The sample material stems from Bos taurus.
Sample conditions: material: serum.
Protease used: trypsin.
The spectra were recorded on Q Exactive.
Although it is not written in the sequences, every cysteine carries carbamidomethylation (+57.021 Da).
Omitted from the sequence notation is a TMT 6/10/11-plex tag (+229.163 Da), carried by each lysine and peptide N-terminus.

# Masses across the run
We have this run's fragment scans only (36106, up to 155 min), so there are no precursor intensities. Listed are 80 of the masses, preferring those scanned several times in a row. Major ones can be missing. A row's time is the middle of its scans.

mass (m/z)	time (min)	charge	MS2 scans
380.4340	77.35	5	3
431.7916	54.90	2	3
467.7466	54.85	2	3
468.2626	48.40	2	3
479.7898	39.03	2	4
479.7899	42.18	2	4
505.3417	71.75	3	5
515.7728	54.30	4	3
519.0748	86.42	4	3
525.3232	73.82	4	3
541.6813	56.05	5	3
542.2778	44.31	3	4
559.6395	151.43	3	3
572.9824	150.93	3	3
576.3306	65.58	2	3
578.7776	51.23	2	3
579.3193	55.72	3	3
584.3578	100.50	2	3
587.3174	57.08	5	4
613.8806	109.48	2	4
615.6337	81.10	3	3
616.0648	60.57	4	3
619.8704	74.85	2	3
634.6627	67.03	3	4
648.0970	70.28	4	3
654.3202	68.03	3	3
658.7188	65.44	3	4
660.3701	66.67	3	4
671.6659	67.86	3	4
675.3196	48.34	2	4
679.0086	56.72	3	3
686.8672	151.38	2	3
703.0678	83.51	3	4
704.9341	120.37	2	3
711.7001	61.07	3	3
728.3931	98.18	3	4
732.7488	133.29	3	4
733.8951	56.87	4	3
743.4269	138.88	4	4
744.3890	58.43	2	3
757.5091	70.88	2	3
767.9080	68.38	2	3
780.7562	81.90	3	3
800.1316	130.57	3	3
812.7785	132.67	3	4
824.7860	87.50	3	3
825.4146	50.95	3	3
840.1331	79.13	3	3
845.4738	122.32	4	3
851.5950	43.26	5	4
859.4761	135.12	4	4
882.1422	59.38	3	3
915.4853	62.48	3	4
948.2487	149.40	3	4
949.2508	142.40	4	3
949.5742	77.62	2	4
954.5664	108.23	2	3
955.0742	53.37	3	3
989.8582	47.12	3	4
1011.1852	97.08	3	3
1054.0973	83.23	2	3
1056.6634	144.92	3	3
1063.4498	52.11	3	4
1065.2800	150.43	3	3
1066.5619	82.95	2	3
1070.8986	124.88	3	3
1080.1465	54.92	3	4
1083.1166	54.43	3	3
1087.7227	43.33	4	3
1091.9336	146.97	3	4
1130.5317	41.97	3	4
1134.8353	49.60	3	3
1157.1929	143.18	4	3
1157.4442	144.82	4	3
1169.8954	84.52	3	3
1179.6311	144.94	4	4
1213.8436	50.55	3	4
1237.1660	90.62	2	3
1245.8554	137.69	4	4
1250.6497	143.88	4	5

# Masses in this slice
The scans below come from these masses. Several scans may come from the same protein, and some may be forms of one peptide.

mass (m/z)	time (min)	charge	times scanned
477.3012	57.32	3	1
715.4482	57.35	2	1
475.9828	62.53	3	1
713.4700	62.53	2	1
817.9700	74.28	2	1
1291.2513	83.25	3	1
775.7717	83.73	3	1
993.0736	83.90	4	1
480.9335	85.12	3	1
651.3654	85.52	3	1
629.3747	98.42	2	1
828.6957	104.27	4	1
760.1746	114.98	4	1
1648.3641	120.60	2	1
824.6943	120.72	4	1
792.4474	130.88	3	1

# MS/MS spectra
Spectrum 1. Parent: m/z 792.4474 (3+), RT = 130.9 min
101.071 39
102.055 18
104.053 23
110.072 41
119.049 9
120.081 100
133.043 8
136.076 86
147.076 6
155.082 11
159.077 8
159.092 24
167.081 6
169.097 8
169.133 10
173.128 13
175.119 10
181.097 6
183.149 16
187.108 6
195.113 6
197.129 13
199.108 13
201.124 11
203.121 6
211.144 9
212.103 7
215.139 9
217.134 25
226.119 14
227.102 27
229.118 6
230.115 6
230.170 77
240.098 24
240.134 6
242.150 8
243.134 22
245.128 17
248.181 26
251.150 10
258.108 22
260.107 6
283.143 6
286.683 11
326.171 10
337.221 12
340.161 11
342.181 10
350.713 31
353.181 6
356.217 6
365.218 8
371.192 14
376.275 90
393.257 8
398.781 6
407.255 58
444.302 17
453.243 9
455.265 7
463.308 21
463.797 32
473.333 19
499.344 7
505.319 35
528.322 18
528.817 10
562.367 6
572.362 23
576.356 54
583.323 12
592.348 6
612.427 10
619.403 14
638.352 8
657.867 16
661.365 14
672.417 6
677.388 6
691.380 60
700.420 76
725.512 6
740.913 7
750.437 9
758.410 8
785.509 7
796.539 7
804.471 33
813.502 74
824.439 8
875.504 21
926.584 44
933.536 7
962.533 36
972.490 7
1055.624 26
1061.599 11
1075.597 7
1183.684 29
Peptide: TIQQLLEQMVSALDAEK
Assignment confidence: near certain, 99%
Identified fragments: 101.071 is immonium Q | 102.055 is immonium E | 104.053 is immonium M | 230.170 is intact tag | 353.181 is internal-LEQ-18 | 356.217 is internal-LLE | 371.192 is internal-LEQ | 376.275 is y(1) | 444.302 is b(2) | 505.319 is y(2) | 572.362 is b(3) | 576.356 is y(3) | 691.380 is y(4) | 700.420 is b(4) | 785.509 is a(5) | 804.471 is y(5) | 813.502 is b(5) | 875.504 is y(6) | 926.584 is b(6) | 962.533 is y(7) | 1055.624 is b(7) | 1061.599 is y(8) | 1183.684 is b(8)

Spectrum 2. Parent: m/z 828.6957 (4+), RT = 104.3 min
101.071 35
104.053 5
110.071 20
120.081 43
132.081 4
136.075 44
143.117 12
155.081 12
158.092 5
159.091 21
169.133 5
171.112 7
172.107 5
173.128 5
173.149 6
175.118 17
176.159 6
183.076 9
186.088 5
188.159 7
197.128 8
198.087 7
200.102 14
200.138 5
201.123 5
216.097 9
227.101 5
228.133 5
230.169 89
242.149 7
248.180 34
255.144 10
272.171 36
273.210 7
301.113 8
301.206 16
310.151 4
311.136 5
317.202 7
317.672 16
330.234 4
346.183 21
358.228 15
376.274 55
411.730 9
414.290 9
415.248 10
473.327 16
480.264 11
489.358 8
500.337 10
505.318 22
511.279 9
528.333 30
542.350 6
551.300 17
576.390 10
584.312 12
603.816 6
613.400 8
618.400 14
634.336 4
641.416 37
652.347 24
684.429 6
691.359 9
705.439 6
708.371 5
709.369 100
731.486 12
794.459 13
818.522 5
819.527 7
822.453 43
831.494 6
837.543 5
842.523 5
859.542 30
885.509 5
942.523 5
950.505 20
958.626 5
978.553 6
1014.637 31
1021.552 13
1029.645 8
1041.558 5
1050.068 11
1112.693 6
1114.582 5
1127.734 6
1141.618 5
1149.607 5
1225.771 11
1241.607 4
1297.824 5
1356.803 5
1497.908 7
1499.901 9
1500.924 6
Peptide: SYATGIQAQGGTNINDAMLM[Oxidation]AVQLLEK
Assignment confidence: toss-up, 60%
Alternatives: SYATGIQAQGGTNINDAM[Oxidation]LMAVQLLEK, toss-up, 40%
The peaks do not settle the modification site.
Identified fragments for the first candidate: 101.071 is immonium Q | 104.053 is immonium M | 136.075 is immonium Y | 198.087 is internal-GGT-18 | 216.097 is internal-GGT | 230.169 is intact tag | 301.113 is internal-NDA | 317.202 is b(1) | 376.274 is y(1) | 480.264 is b(2) | 505.318 is y(2) | 551.300 is b(3) | 618.400 is y(3) | 634.336 is b(4)-18 | 652.347 is b(4) | 691.359 is b(5)-18 | 709.369 is b(5) | 731.486 is y(4) | 794.459 is a(6) | 822.453 is b(6) | 842.523 is y(5)-17 | 859.542 is y(5) | 950.505 is b(7) | 1021.552 is b(8) | 1029.645 is y(7) | 1149.607 is b(9) | 1225.771 is y(9)-64 | 1356.803 is y(10)-64
Probable second peptide in the scan: QGLLPVLESLK (2+, m/z 828.03): 415.248 is b(2) | 489.358 is y(2) | 528.333 is b(3) | 576.390 is y(3) | 641.416 is b(4) | 1014.637 is y(7) | 1297.824 is y(10)

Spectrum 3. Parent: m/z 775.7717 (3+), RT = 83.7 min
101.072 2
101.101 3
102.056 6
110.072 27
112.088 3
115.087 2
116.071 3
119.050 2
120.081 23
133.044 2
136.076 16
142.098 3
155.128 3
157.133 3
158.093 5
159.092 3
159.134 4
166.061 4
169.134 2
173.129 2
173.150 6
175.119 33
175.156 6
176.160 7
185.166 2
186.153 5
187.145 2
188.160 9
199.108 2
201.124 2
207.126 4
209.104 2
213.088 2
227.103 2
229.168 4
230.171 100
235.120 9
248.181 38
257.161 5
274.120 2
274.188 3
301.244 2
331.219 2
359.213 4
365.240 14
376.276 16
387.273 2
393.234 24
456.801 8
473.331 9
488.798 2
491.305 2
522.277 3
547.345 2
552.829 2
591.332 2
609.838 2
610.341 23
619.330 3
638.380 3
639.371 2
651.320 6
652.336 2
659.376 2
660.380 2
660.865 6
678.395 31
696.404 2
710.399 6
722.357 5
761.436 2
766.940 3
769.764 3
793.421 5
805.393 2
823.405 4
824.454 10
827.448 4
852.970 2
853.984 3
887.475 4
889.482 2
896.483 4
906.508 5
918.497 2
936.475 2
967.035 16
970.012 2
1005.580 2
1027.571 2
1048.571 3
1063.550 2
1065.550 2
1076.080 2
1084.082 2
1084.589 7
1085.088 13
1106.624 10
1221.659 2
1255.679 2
Peptide: YPEKQDTVIDGSFIVR
Assignment confidence: toss-up, 50%
Alternatives: YPEKQDTVLDGSFIVR, toss-up, 50%
Mass alone cannot separate the I and L versions.
Identified fragments for the first candidate: 101.072 is immonium Q | 102.056 is immonium E | 112.088 is immonium R-17 | 120.081 is immonium F | 136.076 is immonium Y | 158.093 is y(1)-17 | 173.129 is internal-TV-28 | 175.119 is y(1) | 199.108 is internal-PE-28 | 201.124 is internal-TV | 227.103 is internal-PE | 230.171 is intact tag | 257.161 is y(2)-17 | 274.188 is y(2) | 365.240 is a(1) | 387.273 is y(3) | 393.234 is b(1) | 488.798 is b(4)^2 | 552.829 is b(5)^2 | 591.332 is a(3) | 610.341 is b(6)^2 | 619.330 is b(3) | 660.380 is y(6)-18 | 660.865 is b(7)^2 | 678.395 is y(6) | 710.399 is b(8)^2 | 766.940 is b(9)^2 | 769.764 is parent-18^3 | 793.421 is y(7) | 824.454 is b(10)^2 | 827.448 is internal-PEKQD | 852.970 is b(11)^2 | 853.984 is y(13)^2 | 887.475 is b(12)-18^2 | 889.482 is y(8)-17 | 896.483 is b(12)^2 | 906.508 is y(8) | 967.035 is y(15)^2 | 970.012 is b(13)^2 | 1005.580 is y(9) | 1106.624 is y(10) | 1221.659 is y(11)

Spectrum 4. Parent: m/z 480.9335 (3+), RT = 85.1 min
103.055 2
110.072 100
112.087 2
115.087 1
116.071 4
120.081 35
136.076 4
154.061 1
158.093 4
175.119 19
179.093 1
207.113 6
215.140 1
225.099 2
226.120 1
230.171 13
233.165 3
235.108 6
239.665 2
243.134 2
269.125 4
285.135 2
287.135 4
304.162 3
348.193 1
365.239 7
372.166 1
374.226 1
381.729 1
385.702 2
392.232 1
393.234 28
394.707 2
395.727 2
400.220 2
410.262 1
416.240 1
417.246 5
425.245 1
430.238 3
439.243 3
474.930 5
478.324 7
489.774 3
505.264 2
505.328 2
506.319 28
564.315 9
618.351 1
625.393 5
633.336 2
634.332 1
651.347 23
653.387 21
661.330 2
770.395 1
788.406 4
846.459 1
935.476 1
Peptide: YIFHSFIER
Assignment confidence: near certain, 99%
Identified fragments: 110.072 is immonium H | 112.087 is immonium R-17 | 120.081 is immonium F | 136.076 is immonium Y | 158.093 is y(1)-17 | 175.119 is y(1) | 207.113 is internal-SF-28 | 215.140 is internal-IE-28 | 225.099 is internal-HS | 230.171 is intact tag | 235.108 is internal-SF | 243.134 is internal-IE | 285.135 is internal-FH | 287.135 is y(2)-17 | 304.162 is y(2) | 348.193 is internal-SFI | 365.239 is a(1) | 372.166 is internal-FHS | 385.702 is y(6)-18^2 | 393.234 is b(1) | 394.707 is y(6)^2 | 395.727 is b(4)^2 | 400.220 is y(3)-17 | 417.246 is y(3) | 430.238 is b(5)-18^2 | 439.243 is b(5)^2 | 474.930 is parent-18^3 | 478.324 is a(2) | 506.319 is b(2) | 564.315 is y(4) | 625.393 is a(3) | 633.336 is y(5)-18 | 651.347 is y(5) | 653.387 is b(3) | 770.395 is y(6)-18 | 788.406 is y(6) | 935.476 is y(7)

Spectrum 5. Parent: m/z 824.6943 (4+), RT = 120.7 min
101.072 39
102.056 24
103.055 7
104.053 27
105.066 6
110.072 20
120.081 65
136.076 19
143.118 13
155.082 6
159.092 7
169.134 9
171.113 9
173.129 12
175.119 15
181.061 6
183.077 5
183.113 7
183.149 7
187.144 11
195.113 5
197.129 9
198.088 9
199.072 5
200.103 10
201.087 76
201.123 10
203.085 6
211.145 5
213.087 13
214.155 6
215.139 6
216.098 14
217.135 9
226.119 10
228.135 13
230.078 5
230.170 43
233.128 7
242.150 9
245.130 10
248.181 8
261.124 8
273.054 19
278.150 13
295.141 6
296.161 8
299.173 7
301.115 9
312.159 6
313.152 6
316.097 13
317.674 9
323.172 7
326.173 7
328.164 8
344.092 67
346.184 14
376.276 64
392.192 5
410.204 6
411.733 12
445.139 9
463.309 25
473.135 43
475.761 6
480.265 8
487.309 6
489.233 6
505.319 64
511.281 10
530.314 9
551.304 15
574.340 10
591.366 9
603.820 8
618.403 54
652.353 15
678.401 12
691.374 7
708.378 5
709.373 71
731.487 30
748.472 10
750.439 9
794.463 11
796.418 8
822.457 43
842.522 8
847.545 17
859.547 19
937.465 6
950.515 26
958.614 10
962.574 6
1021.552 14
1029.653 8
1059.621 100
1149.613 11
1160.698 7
Peptide: SYATGIQAQGGTNINDAMLMAVQLLEK
Assignment confidence: near certain, 99%
Identified fragments: 101.072 is immonium Q | 102.056 is immonium E | 104.053 is immonium M | 136.076 is immonium Y | 198.088 is internal-GGT-18 | 216.098 is internal-GGT | 230.170 is intact tag | 299.173 is internal-GIQ | 301.115 is internal-NDA | 328.164 is internal-QAQ | 376.276 is y(1) | 480.265 is b(2) | 487.309 is y(2)-18 | 505.319 is y(2) | 551.304 is b(3) | 618.403 is y(3) | 652.353 is b(4) | 709.373 is b(5) | 731.487 is y(4) | 794.463 is a(6) | 822.457 is b(6) | 842.522 is y(5)-17 | 859.547 is y(5) | 950.515 is b(7) | 958.614 is y(6) | 1021.552 is b(8) | 1029.653 is y(7) | 1149.613 is b(9) | 1160.698 is y(8)

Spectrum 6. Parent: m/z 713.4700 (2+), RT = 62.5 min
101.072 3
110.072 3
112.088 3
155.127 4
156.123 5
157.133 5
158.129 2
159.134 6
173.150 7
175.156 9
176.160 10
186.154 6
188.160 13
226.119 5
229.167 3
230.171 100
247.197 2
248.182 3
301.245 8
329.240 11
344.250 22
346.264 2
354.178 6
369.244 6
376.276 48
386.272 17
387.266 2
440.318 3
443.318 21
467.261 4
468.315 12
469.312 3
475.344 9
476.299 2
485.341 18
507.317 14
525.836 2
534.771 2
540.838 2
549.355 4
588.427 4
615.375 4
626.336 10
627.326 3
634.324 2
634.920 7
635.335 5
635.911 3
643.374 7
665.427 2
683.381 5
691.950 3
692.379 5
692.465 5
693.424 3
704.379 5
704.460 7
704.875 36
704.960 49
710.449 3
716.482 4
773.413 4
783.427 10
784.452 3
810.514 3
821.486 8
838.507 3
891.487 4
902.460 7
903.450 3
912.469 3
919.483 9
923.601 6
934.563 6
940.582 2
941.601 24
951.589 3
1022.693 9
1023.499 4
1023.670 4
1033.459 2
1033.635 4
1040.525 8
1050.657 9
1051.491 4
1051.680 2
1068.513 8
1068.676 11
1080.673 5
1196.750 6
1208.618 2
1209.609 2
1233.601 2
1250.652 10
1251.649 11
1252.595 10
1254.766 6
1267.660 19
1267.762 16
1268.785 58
Peptide: VRPQQLVK
Assignment confidence: near certain, 99%
Identified fragments: 101.072 is immonium Q | 112.088 is immonium R-17 | 230.171 is intact tag | 301.245 is a(1) | 329.240 is b(1) | 354.178 is internal-PQQ | 376.276 is y(1) | 467.261 is internal-PQQL | 468.315 is b(2)-17 | 475.344 is y(2) | 476.299 is b(6)^2 | 485.341 is b(2) | 525.836 is b(7)^2 | 540.838 is y(7)-17^2 | 549.355 is y(7)^2 | 588.427 is y(3) | 693.424 is b(4)-17 | 704.460 is parent-18^2 | 704.960 is parent-17^2 | 710.449 is b(4) | 716.482 is y(4) | 810.514 is a(5) | 821.486 is b(5)-17 | 838.507 is b(5) | 923.601 is a(6) | 934.563 is b(6)-17 | 941.601 is y(6) | 951.589 is b(6) | 1033.635 is b(7)-17 | 1050.657 is b(7) | 1080.673 is y(7)-17
Probable second peptide in the scan: RQEFEMK (2+, m/z 713.40): 507.317 is y(2) | 643.374 is b(3) | 783.427 is y(4) | 912.469 is y(5) | 919.483 is b(5) | 1040.525 is y(6)

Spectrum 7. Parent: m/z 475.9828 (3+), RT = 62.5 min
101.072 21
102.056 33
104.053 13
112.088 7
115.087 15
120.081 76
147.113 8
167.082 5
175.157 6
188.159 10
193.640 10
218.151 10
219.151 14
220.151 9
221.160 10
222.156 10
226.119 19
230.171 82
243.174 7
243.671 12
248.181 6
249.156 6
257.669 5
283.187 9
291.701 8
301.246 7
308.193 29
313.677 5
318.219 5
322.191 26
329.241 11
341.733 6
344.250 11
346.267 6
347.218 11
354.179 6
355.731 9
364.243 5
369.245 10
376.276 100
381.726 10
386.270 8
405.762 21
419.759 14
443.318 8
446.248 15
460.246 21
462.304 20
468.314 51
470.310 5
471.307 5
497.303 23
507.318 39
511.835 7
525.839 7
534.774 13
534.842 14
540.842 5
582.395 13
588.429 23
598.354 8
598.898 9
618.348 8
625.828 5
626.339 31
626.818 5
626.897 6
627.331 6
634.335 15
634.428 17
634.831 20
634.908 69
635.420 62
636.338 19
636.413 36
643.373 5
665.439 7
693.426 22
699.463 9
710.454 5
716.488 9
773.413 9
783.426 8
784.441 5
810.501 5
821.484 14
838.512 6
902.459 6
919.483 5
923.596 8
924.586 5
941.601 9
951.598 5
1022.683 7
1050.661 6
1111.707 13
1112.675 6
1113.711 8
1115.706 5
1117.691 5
Same neutral mass as scan 6, at another charge and at about the same time. The peaks in common include scan 6's b(5), b(6), b(7), b(7)^2, y(1), y(3), y(4) and y(6).
Peptide: VRPQQLVK
Assignment confidence: near certain, 99%
Identified fragments: 101.072 is immonium Q | 112.088 is immonium R-17 | 230.171 is intact tag | 243.174 is b(2)^2 | 283.187 is b(3)-17^2 | 291.701 is b(3)^2 | 301.246 is a(1) | 329.241 is b(1) | 347.218 is b(4)-17^2 | 354.179 is internal-PQQ | 355.731 is b(4)^2 | 376.276 is y(1) | 419.759 is b(5)^2 | 468.314 is b(2)-17 | 470.310 is parent-17^3 | 471.307 is y(6)^2 | 525.839 is b(7)^2 | 540.842 is y(7)-17^2 | 582.395 is b(3) | 588.429 is y(3) | 693.426 is b(4)-17 | 699.463 is y(4)-17 | 710.454 is b(4) | 716.488 is y(4) | 821.484 is b(5)-17 | 838.512 is b(5) | 923.596 is a(6) | 924.586 is y(6)-17 | 941.601 is y(6) | 951.598 is b(6) | 1050.661 is b(7)

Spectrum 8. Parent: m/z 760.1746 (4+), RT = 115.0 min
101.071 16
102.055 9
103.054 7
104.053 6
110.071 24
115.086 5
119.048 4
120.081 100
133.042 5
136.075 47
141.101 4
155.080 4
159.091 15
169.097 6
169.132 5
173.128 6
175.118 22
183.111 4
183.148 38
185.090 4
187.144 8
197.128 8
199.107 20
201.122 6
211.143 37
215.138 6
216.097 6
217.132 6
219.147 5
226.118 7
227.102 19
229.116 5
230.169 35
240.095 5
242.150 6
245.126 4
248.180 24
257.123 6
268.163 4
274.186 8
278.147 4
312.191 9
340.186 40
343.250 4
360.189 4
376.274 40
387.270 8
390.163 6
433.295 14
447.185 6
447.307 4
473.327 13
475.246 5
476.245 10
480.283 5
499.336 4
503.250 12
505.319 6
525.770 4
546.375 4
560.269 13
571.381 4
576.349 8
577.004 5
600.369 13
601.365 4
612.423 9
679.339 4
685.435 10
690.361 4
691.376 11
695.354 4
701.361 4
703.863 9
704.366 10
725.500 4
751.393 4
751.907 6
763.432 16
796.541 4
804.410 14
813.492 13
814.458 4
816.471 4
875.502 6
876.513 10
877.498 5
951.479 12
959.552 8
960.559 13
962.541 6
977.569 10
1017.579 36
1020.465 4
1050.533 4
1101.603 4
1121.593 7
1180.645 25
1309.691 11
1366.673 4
Against scan 1, the neutral mass is about 662.35 Da heavier. Shared peaks include scan 1's y(1), y(2), y(3), y(4), y(6) and y(7).
Peptide: LWAYLTIQQLLEQM[Oxidation]VSALDAEK
Assignment confidence: near certain, 99%
Identified fragments: 101.071 is immonium Q | 102.055 is immonium E | 104.053 is immonium M | 136.075 is immonium Y | 159.091 is immonium W | 230.169 is intact tag | 343.250 is b(1) | 376.274 is y(1) | 505.319 is y(2) | 576.349 is y(3) | 600.369 is b(3) | 691.376 is y(4) | 763.432 is b(4) | 875.502 is y(6) | 876.513 is b(5) | 959.552 is b(6)-18 | 962.541 is y(7) | 977.569 is b(6)

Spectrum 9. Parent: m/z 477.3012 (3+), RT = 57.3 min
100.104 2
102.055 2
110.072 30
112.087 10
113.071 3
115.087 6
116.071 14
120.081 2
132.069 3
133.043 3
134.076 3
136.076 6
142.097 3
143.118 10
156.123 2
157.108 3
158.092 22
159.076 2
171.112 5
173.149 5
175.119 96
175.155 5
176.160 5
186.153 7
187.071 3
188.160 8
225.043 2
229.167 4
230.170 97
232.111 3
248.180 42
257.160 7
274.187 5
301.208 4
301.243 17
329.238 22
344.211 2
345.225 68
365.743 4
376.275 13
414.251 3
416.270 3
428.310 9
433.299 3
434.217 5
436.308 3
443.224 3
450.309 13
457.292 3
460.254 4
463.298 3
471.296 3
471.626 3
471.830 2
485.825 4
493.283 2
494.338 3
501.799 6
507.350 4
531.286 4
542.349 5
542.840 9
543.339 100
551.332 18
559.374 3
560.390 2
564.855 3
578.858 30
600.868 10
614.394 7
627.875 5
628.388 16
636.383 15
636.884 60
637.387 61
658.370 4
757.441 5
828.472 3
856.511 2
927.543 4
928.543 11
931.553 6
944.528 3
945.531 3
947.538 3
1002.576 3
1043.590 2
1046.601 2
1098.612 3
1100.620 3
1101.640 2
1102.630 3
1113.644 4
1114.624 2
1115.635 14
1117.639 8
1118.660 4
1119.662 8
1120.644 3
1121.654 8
Peptide: VVNKADAVR
Assignment confidence: near certain, 99%
Identified fragments: 112.087 is immonium R-17 | 143.118 is internal-AV-28 | 157.108 is y(1)-18 | 158.092 is y(1)-17 | 159.076 is internal-AD-28 | 171.112 is internal-AV | 175.119 is y(1) | 187.071 is internal-AD | 230.170 is intact tag | 257.160 is y(2)-17 | 274.187 is y(2) | 301.243 is a(1) | 329.238 is b(1) | 345.225 is y(3) | 428.310 is b(2) | 443.224 is y(4)-17 | 450.309 is b(4)^2 | 460.254 is y(4) | 471.296 is parent-18^3 | 471.626 is parent-17^3 | 485.825 is b(5)^2 | 493.283 is y(7)-17^2 | 501.799 is y(7)^2 | 531.286 is y(5) | 542.349 is b(3) | 543.339 is b(6)^2 | 551.332 is y(8)^2 | 578.858 is b(7)^2 | 628.388 is b(8)^2 | 658.370 is internal-NKAD | 1002.576 is y(7)

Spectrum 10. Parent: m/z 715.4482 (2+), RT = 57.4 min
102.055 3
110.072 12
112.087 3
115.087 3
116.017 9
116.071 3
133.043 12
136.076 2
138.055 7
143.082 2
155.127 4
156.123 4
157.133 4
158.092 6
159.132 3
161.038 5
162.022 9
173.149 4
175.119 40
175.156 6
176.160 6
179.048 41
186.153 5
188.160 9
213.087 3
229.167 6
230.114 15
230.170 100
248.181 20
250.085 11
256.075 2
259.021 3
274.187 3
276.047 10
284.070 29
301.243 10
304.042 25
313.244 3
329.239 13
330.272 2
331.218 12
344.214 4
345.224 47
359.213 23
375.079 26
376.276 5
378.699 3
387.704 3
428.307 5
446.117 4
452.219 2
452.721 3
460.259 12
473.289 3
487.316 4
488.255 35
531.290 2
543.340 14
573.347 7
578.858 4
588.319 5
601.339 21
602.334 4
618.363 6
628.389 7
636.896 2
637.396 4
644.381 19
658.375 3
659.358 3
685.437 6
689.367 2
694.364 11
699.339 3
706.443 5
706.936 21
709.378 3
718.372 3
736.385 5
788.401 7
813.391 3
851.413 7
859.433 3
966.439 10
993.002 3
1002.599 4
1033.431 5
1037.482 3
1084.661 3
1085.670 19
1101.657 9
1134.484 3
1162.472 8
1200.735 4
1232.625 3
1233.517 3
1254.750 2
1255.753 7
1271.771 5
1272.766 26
Same neutral mass as scan 9, in a different charge state and at about the same time. Shared peaks include that scan's b(6)^2, b(7)^2, b(8)^2, y(1), y(2), y(3), y(5) and y(7).
Peptide: VVNKADAVR
Assignment confidence: near certain, 99%
Identified fragments: 112.087 is immonium R-17 | 158.092 is y(1)-17 | 175.119 is y(1) | 230.170 is intact tag | 274.187 is y(2) | 301.243 is a(1) | 329.239 is b(1) | 345.224 is y(3) | 428.307 is b(2) | 531.290 is y(5) | 543.340 is b(6)^2 | 578.858 is b(7)^2 | 628.389 is b(8)^2 | 658.375 is internal-NKAD | 706.443 is parent-18^2 | 706.936 is parent-17^2 | 1002.599 is y(7) | 1085.670 is b(6) | 1101.657 is y(8)

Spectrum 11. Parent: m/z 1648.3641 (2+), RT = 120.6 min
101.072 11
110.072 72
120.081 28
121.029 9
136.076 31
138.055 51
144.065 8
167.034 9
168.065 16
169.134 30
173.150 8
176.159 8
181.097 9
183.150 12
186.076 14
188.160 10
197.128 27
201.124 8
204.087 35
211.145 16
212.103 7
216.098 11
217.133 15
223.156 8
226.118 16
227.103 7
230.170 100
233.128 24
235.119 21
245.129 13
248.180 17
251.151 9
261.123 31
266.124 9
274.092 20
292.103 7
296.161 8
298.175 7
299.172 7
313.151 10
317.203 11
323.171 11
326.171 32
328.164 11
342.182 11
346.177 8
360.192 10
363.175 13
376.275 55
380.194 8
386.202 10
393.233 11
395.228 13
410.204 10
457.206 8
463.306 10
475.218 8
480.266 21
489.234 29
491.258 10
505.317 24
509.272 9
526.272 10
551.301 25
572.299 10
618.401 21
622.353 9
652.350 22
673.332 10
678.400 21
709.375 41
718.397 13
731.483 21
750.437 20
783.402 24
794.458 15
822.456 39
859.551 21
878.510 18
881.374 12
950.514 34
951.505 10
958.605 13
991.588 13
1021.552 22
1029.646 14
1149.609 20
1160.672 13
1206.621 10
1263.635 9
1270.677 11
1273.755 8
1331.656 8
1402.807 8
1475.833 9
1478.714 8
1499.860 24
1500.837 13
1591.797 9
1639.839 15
Same neutral mass as scan 5, at another charge and at about the same time. Recurring here: scan 5's y(1), y(2), y(3), y(4), y(5), y(6), y(7) and y(8).
Peptide: SYATGIQAQGGTNINDAMLMAVQLLEK
Assignment confidence: very likely, 90%
Identified fragments: 101.072 is immonium Q | 136.076 is immonium Y | 216.098 is internal-GGT | 230.170 is intact tag | 299.172 is internal-GIQ | 317.203 is b(1) | 376.275 is y(1) | 386.202 is internal-GTNI | 457.206 is internal-NIND | 480.266 is b(2) | 505.317 is y(2) | 551.301 is b(3) | 618.401 is y(3) | 652.350 is b(4) | 709.375 is b(5) | 731.483 is y(4) | 794.458 is a(6) | 822.456 is b(6) | 859.551 is y(5) | 950.514 is b(7) | 958.605 is y(6) | 1021.552 is b(8) | 1029.646 is y(7) | 1149.609 is b(9) | 1160.672 is y(8) | 1206.621 is b(10) | 1263.635 is b(11) | 1273.755 is y(9) | 1475.833 is y(11) | 1591.797 is b(14) | 1639.839 is parent-17^2

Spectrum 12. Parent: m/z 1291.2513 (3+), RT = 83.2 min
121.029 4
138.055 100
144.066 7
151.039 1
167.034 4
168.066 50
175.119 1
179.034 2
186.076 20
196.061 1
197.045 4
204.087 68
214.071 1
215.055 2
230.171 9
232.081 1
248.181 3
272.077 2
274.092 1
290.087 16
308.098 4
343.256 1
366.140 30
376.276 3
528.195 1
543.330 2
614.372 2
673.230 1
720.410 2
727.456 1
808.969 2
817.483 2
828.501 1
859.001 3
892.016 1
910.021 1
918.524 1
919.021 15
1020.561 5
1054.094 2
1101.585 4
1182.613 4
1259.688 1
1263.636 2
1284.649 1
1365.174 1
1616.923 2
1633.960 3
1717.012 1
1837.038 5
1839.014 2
Peptide: LAEALTTSQN[Glycan:HexNAc4Hex5NeuGc2]K via the M+1 peak
Assignment confidence: very likely, 90%
Identified fragments: 138.055 is ox HexNAc fragment | 144.066 is ox HexNAc fragment | 168.066 is ox HexNAc-2H2O | 186.076 is ox HexNAc-H2O | 204.087 is ox HexNAc | 230.171 is intact tag | 290.087 is ox NeuGc-H2O | 308.098 is ox NeuGc | 343.256 is b(1) | 366.140 is ox HexHexNAc | 376.276 is y(1) | 528.195 is ox Hex2HexNAc | 543.330 is b(3) | 614.372 is b(4) | 727.456 is b(5) | 817.483 is Y0^2 | 828.501 is b(6) | 919.021 is Y1^2 | 1020.561 is Y2^2 | 1101.585 is Y3^2 | 1182.613 is Y4^2 | 1263.636 is Y5^2 | 1633.960 is Y0 | 1837.038 is Y1

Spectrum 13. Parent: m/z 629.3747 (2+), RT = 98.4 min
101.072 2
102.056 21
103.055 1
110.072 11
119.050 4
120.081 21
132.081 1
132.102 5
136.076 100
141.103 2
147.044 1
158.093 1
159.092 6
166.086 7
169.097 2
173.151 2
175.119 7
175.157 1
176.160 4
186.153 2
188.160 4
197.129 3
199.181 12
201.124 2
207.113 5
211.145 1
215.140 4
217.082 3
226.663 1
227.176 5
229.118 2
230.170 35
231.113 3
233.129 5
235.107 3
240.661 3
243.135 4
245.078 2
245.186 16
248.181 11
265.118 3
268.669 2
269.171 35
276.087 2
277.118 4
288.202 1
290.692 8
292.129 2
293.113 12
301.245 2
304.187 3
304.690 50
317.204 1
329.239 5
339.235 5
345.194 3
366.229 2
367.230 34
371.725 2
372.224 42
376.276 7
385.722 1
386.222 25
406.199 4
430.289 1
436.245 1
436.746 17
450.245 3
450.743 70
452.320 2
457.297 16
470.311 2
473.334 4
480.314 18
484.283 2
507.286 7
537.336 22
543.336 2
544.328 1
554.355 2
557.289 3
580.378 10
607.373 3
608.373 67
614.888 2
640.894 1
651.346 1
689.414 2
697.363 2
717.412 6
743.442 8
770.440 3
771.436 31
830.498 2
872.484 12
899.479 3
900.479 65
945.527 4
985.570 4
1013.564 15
Peptide: HLGAYELLL
Assignment confidence: near certain, 99%
Identified fragments: 102.056 is immonium E | 110.072 is immonium H | 132.102 is y(1) | 136.076 is immonium Y | 207.113 is internal-AY-28 | 215.140 is internal-EL-28 | 227.176 is y(2)-18 | 230.170 is intact tag | 235.107 is internal-AY | 243.135 is internal-EL | 245.186 is y(2) | 265.118 is internal-YE-28 | 292.129 is internal-GAY | 293.113 is internal-YE | 304.690 is b(4)^2 | 339.235 is a(1) | 367.230 is b(1) | 386.222 is b(5)^2 | 406.199 is internal-YEL | 450.743 is b(6)^2 | 452.320 is a(2) | 480.314 is b(2) | 507.286 is b(7)^2 | 537.336 is b(3) | 580.378 is a(4) | 608.373 is b(4) | 743.442 is a(5) | 771.436 is b(5) | 872.484 is a(6) | 900.479 is b(6) | 985.570 is a(7) | 1013.564 is b(7)

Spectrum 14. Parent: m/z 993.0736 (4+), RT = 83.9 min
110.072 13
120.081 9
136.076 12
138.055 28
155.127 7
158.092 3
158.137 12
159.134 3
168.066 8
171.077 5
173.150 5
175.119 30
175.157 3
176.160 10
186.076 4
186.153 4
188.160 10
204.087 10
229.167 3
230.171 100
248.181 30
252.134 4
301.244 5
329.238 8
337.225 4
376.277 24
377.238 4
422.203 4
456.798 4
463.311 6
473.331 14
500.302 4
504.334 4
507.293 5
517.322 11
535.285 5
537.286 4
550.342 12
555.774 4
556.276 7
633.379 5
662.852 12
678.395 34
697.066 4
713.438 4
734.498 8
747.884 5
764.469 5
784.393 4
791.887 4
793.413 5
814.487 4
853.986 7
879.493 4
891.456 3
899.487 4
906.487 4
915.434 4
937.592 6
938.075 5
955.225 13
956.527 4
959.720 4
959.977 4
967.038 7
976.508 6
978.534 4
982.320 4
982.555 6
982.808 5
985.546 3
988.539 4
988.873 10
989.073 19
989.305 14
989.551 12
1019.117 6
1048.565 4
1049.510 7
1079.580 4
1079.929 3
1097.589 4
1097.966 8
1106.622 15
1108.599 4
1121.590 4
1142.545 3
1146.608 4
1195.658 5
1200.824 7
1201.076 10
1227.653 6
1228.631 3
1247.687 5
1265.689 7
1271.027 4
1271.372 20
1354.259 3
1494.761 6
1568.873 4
Peptide: FKPTLSQQQKYPEKQDTVIDGSFIVR
Assignment confidence: toss-up, 45%
Alternatives: FKPTLSQQQKYPEKQDTVLDGSFIVR, toss-up, 45%
Mass alone cannot separate the I and L versions.
Identified fragments for the first candidate: 120.081 is immonium F | 136.076 is immonium Y | 158.092 is y(1)-17 | 175.119 is y(1) | 230.171 is intact tag | 377.238 is b(1) | 517.322 is y(4)-17 | 678.395 is y(6) | 734.498 is b(2) | 793.413 is y(7) | 853.986 is y(13)^2 | 937.592 is b(10)^2 | 955.225 is b(16)^3 | 967.038 is y(15)^2 | 988.539 is y(9)-17 | 1019.117 is b(11)^2 | 1048.565 is y(16)^2 | 1097.966 is b(20)^3 | 1106.622 is y(10)

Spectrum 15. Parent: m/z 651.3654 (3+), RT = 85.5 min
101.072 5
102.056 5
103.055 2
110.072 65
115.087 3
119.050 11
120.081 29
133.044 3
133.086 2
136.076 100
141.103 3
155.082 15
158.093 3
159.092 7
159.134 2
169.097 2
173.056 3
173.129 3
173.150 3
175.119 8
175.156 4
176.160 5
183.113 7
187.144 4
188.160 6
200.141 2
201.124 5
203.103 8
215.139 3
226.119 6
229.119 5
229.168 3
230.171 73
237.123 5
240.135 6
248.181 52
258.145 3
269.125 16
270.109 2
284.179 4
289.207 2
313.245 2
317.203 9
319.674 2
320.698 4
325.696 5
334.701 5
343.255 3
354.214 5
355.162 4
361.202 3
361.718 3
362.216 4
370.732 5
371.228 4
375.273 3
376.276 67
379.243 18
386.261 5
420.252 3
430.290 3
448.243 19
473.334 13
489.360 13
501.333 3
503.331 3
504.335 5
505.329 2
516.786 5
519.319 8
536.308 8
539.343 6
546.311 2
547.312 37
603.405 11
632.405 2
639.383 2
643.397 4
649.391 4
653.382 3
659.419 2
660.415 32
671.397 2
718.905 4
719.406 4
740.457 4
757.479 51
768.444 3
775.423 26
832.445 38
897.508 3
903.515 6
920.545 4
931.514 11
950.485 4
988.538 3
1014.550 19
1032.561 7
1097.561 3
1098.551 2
Peptide: SMVIDGVTYPGNIK
Assignment confidence: near certain, 99%
Identified fragments: 136.076 is immonium Y | 155.082 is internal-PG | 173.056 is internal-DG | 173.129 is internal-VT-28 | 183.113 is internal-VT-18 | 201.124 is internal-VT | 229.119 is internal-ID | 230.171 is intact tag | 240.135 is internal-GVT-18 | 258.145 is internal-GVT | 269.125 is internal-PGN | 289.207 is a(1) | 317.203 is b(1) | 370.732 is y(5)-17^2 | 376.276 is y(1) | 379.243 is y(5)^2 | 420.252 is a(2) | 448.243 is b(2) | 489.360 is y(2) | 519.319 is a(3) | 547.312 is b(3) | 603.405 is y(3) | 643.397 is y(4)-17 | 740.457 is y(5)-17 | 757.479 is y(5) | 775.423 is b(5) | 832.445 is b(6) | 903.515 is y(6)-17 | 920.545 is y(6) | 931.514 is b(7) | 1014.550 is b(8)-18 | 1032.561 is b(8)

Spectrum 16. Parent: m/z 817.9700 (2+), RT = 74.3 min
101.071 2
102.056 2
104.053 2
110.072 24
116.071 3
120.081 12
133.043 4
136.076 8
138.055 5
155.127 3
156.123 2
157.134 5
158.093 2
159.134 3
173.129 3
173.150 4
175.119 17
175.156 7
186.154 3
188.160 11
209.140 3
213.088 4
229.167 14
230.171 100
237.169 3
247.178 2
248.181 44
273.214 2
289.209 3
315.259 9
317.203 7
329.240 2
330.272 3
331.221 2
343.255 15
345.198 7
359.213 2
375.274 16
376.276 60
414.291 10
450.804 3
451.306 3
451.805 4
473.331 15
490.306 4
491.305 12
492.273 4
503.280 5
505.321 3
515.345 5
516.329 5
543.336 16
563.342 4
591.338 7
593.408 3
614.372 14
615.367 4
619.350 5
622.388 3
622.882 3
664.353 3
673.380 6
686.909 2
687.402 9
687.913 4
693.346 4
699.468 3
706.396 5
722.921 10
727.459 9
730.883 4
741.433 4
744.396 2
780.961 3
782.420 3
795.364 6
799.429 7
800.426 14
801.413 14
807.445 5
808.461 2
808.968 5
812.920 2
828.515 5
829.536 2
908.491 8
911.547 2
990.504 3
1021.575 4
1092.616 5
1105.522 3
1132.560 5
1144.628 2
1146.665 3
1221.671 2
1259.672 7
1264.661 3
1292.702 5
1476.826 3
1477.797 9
Peptide: LAEALTTSQN[Deamidated]K
Assignment confidence: near certain, 99%
Identified fragments: 101.071 is immonium Q | 102.056 is immonium E | 230.171 is intact tag | 315.259 is a(1) | 343.255 is b(1) | 376.276 is y(1) | 414.291 is b(2) | 491.305 is y(2) | 515.345 is a(3) | 543.336 is b(3) | 614.372 is b(4) | 706.396 is y(4) | 727.459 is b(5) | 807.445 is y(5) | 808.968 is parent-18^2 | 828.515 is b(6) | 908.491 is y(6) | 911.547 is b(7)-18 | 1021.575 is y(7) | 1092.616 is y(8) | 1221.671 is y(9) | 1259.672 is b(10) | 1292.702 is y(10)

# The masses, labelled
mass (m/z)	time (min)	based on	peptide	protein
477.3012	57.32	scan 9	VVNKADAVR	ITIH4
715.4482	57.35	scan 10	VVNKADAVR	ITIH4
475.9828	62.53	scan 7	VRPQQLVK	ITIH4
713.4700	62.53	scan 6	VRPQQLVK	ITIH4
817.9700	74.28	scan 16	LAEALTTSQN[Deamidated]K	ITIH4
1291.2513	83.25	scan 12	LAEALTTSQN[Glycan:HexNAc4Hex5NeuGc2]K via the M+1 peak	ITIH4
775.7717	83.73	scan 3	YPEKQDTVIDGSFIVR (I or L uncertain)	ITIH4
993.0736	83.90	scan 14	FKPTLSQQQKYPEKQDTVIDGSFIVR (I or L uncertain)	ITIH4
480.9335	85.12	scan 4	YIFHSFIER	ITIH4
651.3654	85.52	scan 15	SMVIDGVTYPGNIK	ITIH4
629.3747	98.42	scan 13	HLGAYELLL	ITIH4
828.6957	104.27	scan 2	SYATGIQAQGGTNINDAMLM[Oxidation]AVQLLEK (site uncertain)	ITIH4
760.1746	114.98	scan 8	LWAYLTIQQLLEQM[Oxidation]VSALDAEK	ITIH4
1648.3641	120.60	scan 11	SYATGIQAQGGTNINDAMLMAVQLLEK	ITIH4
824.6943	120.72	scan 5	SYATGIQAQGGTNINDAMLMAVQLLEK	ITIH4
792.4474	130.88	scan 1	TIQQLLEQMVSALDAEK	ITIH4

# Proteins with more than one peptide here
- Scans 1, 2, 3, 4, 5, 6, 7, 8, 9, 10, 11, 12, 13, 14, 15 and 16: 11 peptides of Inter-alpha-trypsin inhibitor heavy chain H4 (ITIH4, Q3T052). These scans cover residues 58-66, 84-97, 154-162, 164-171, 199-209, 216-241, 340-366 and 539-569 of its 916 residues.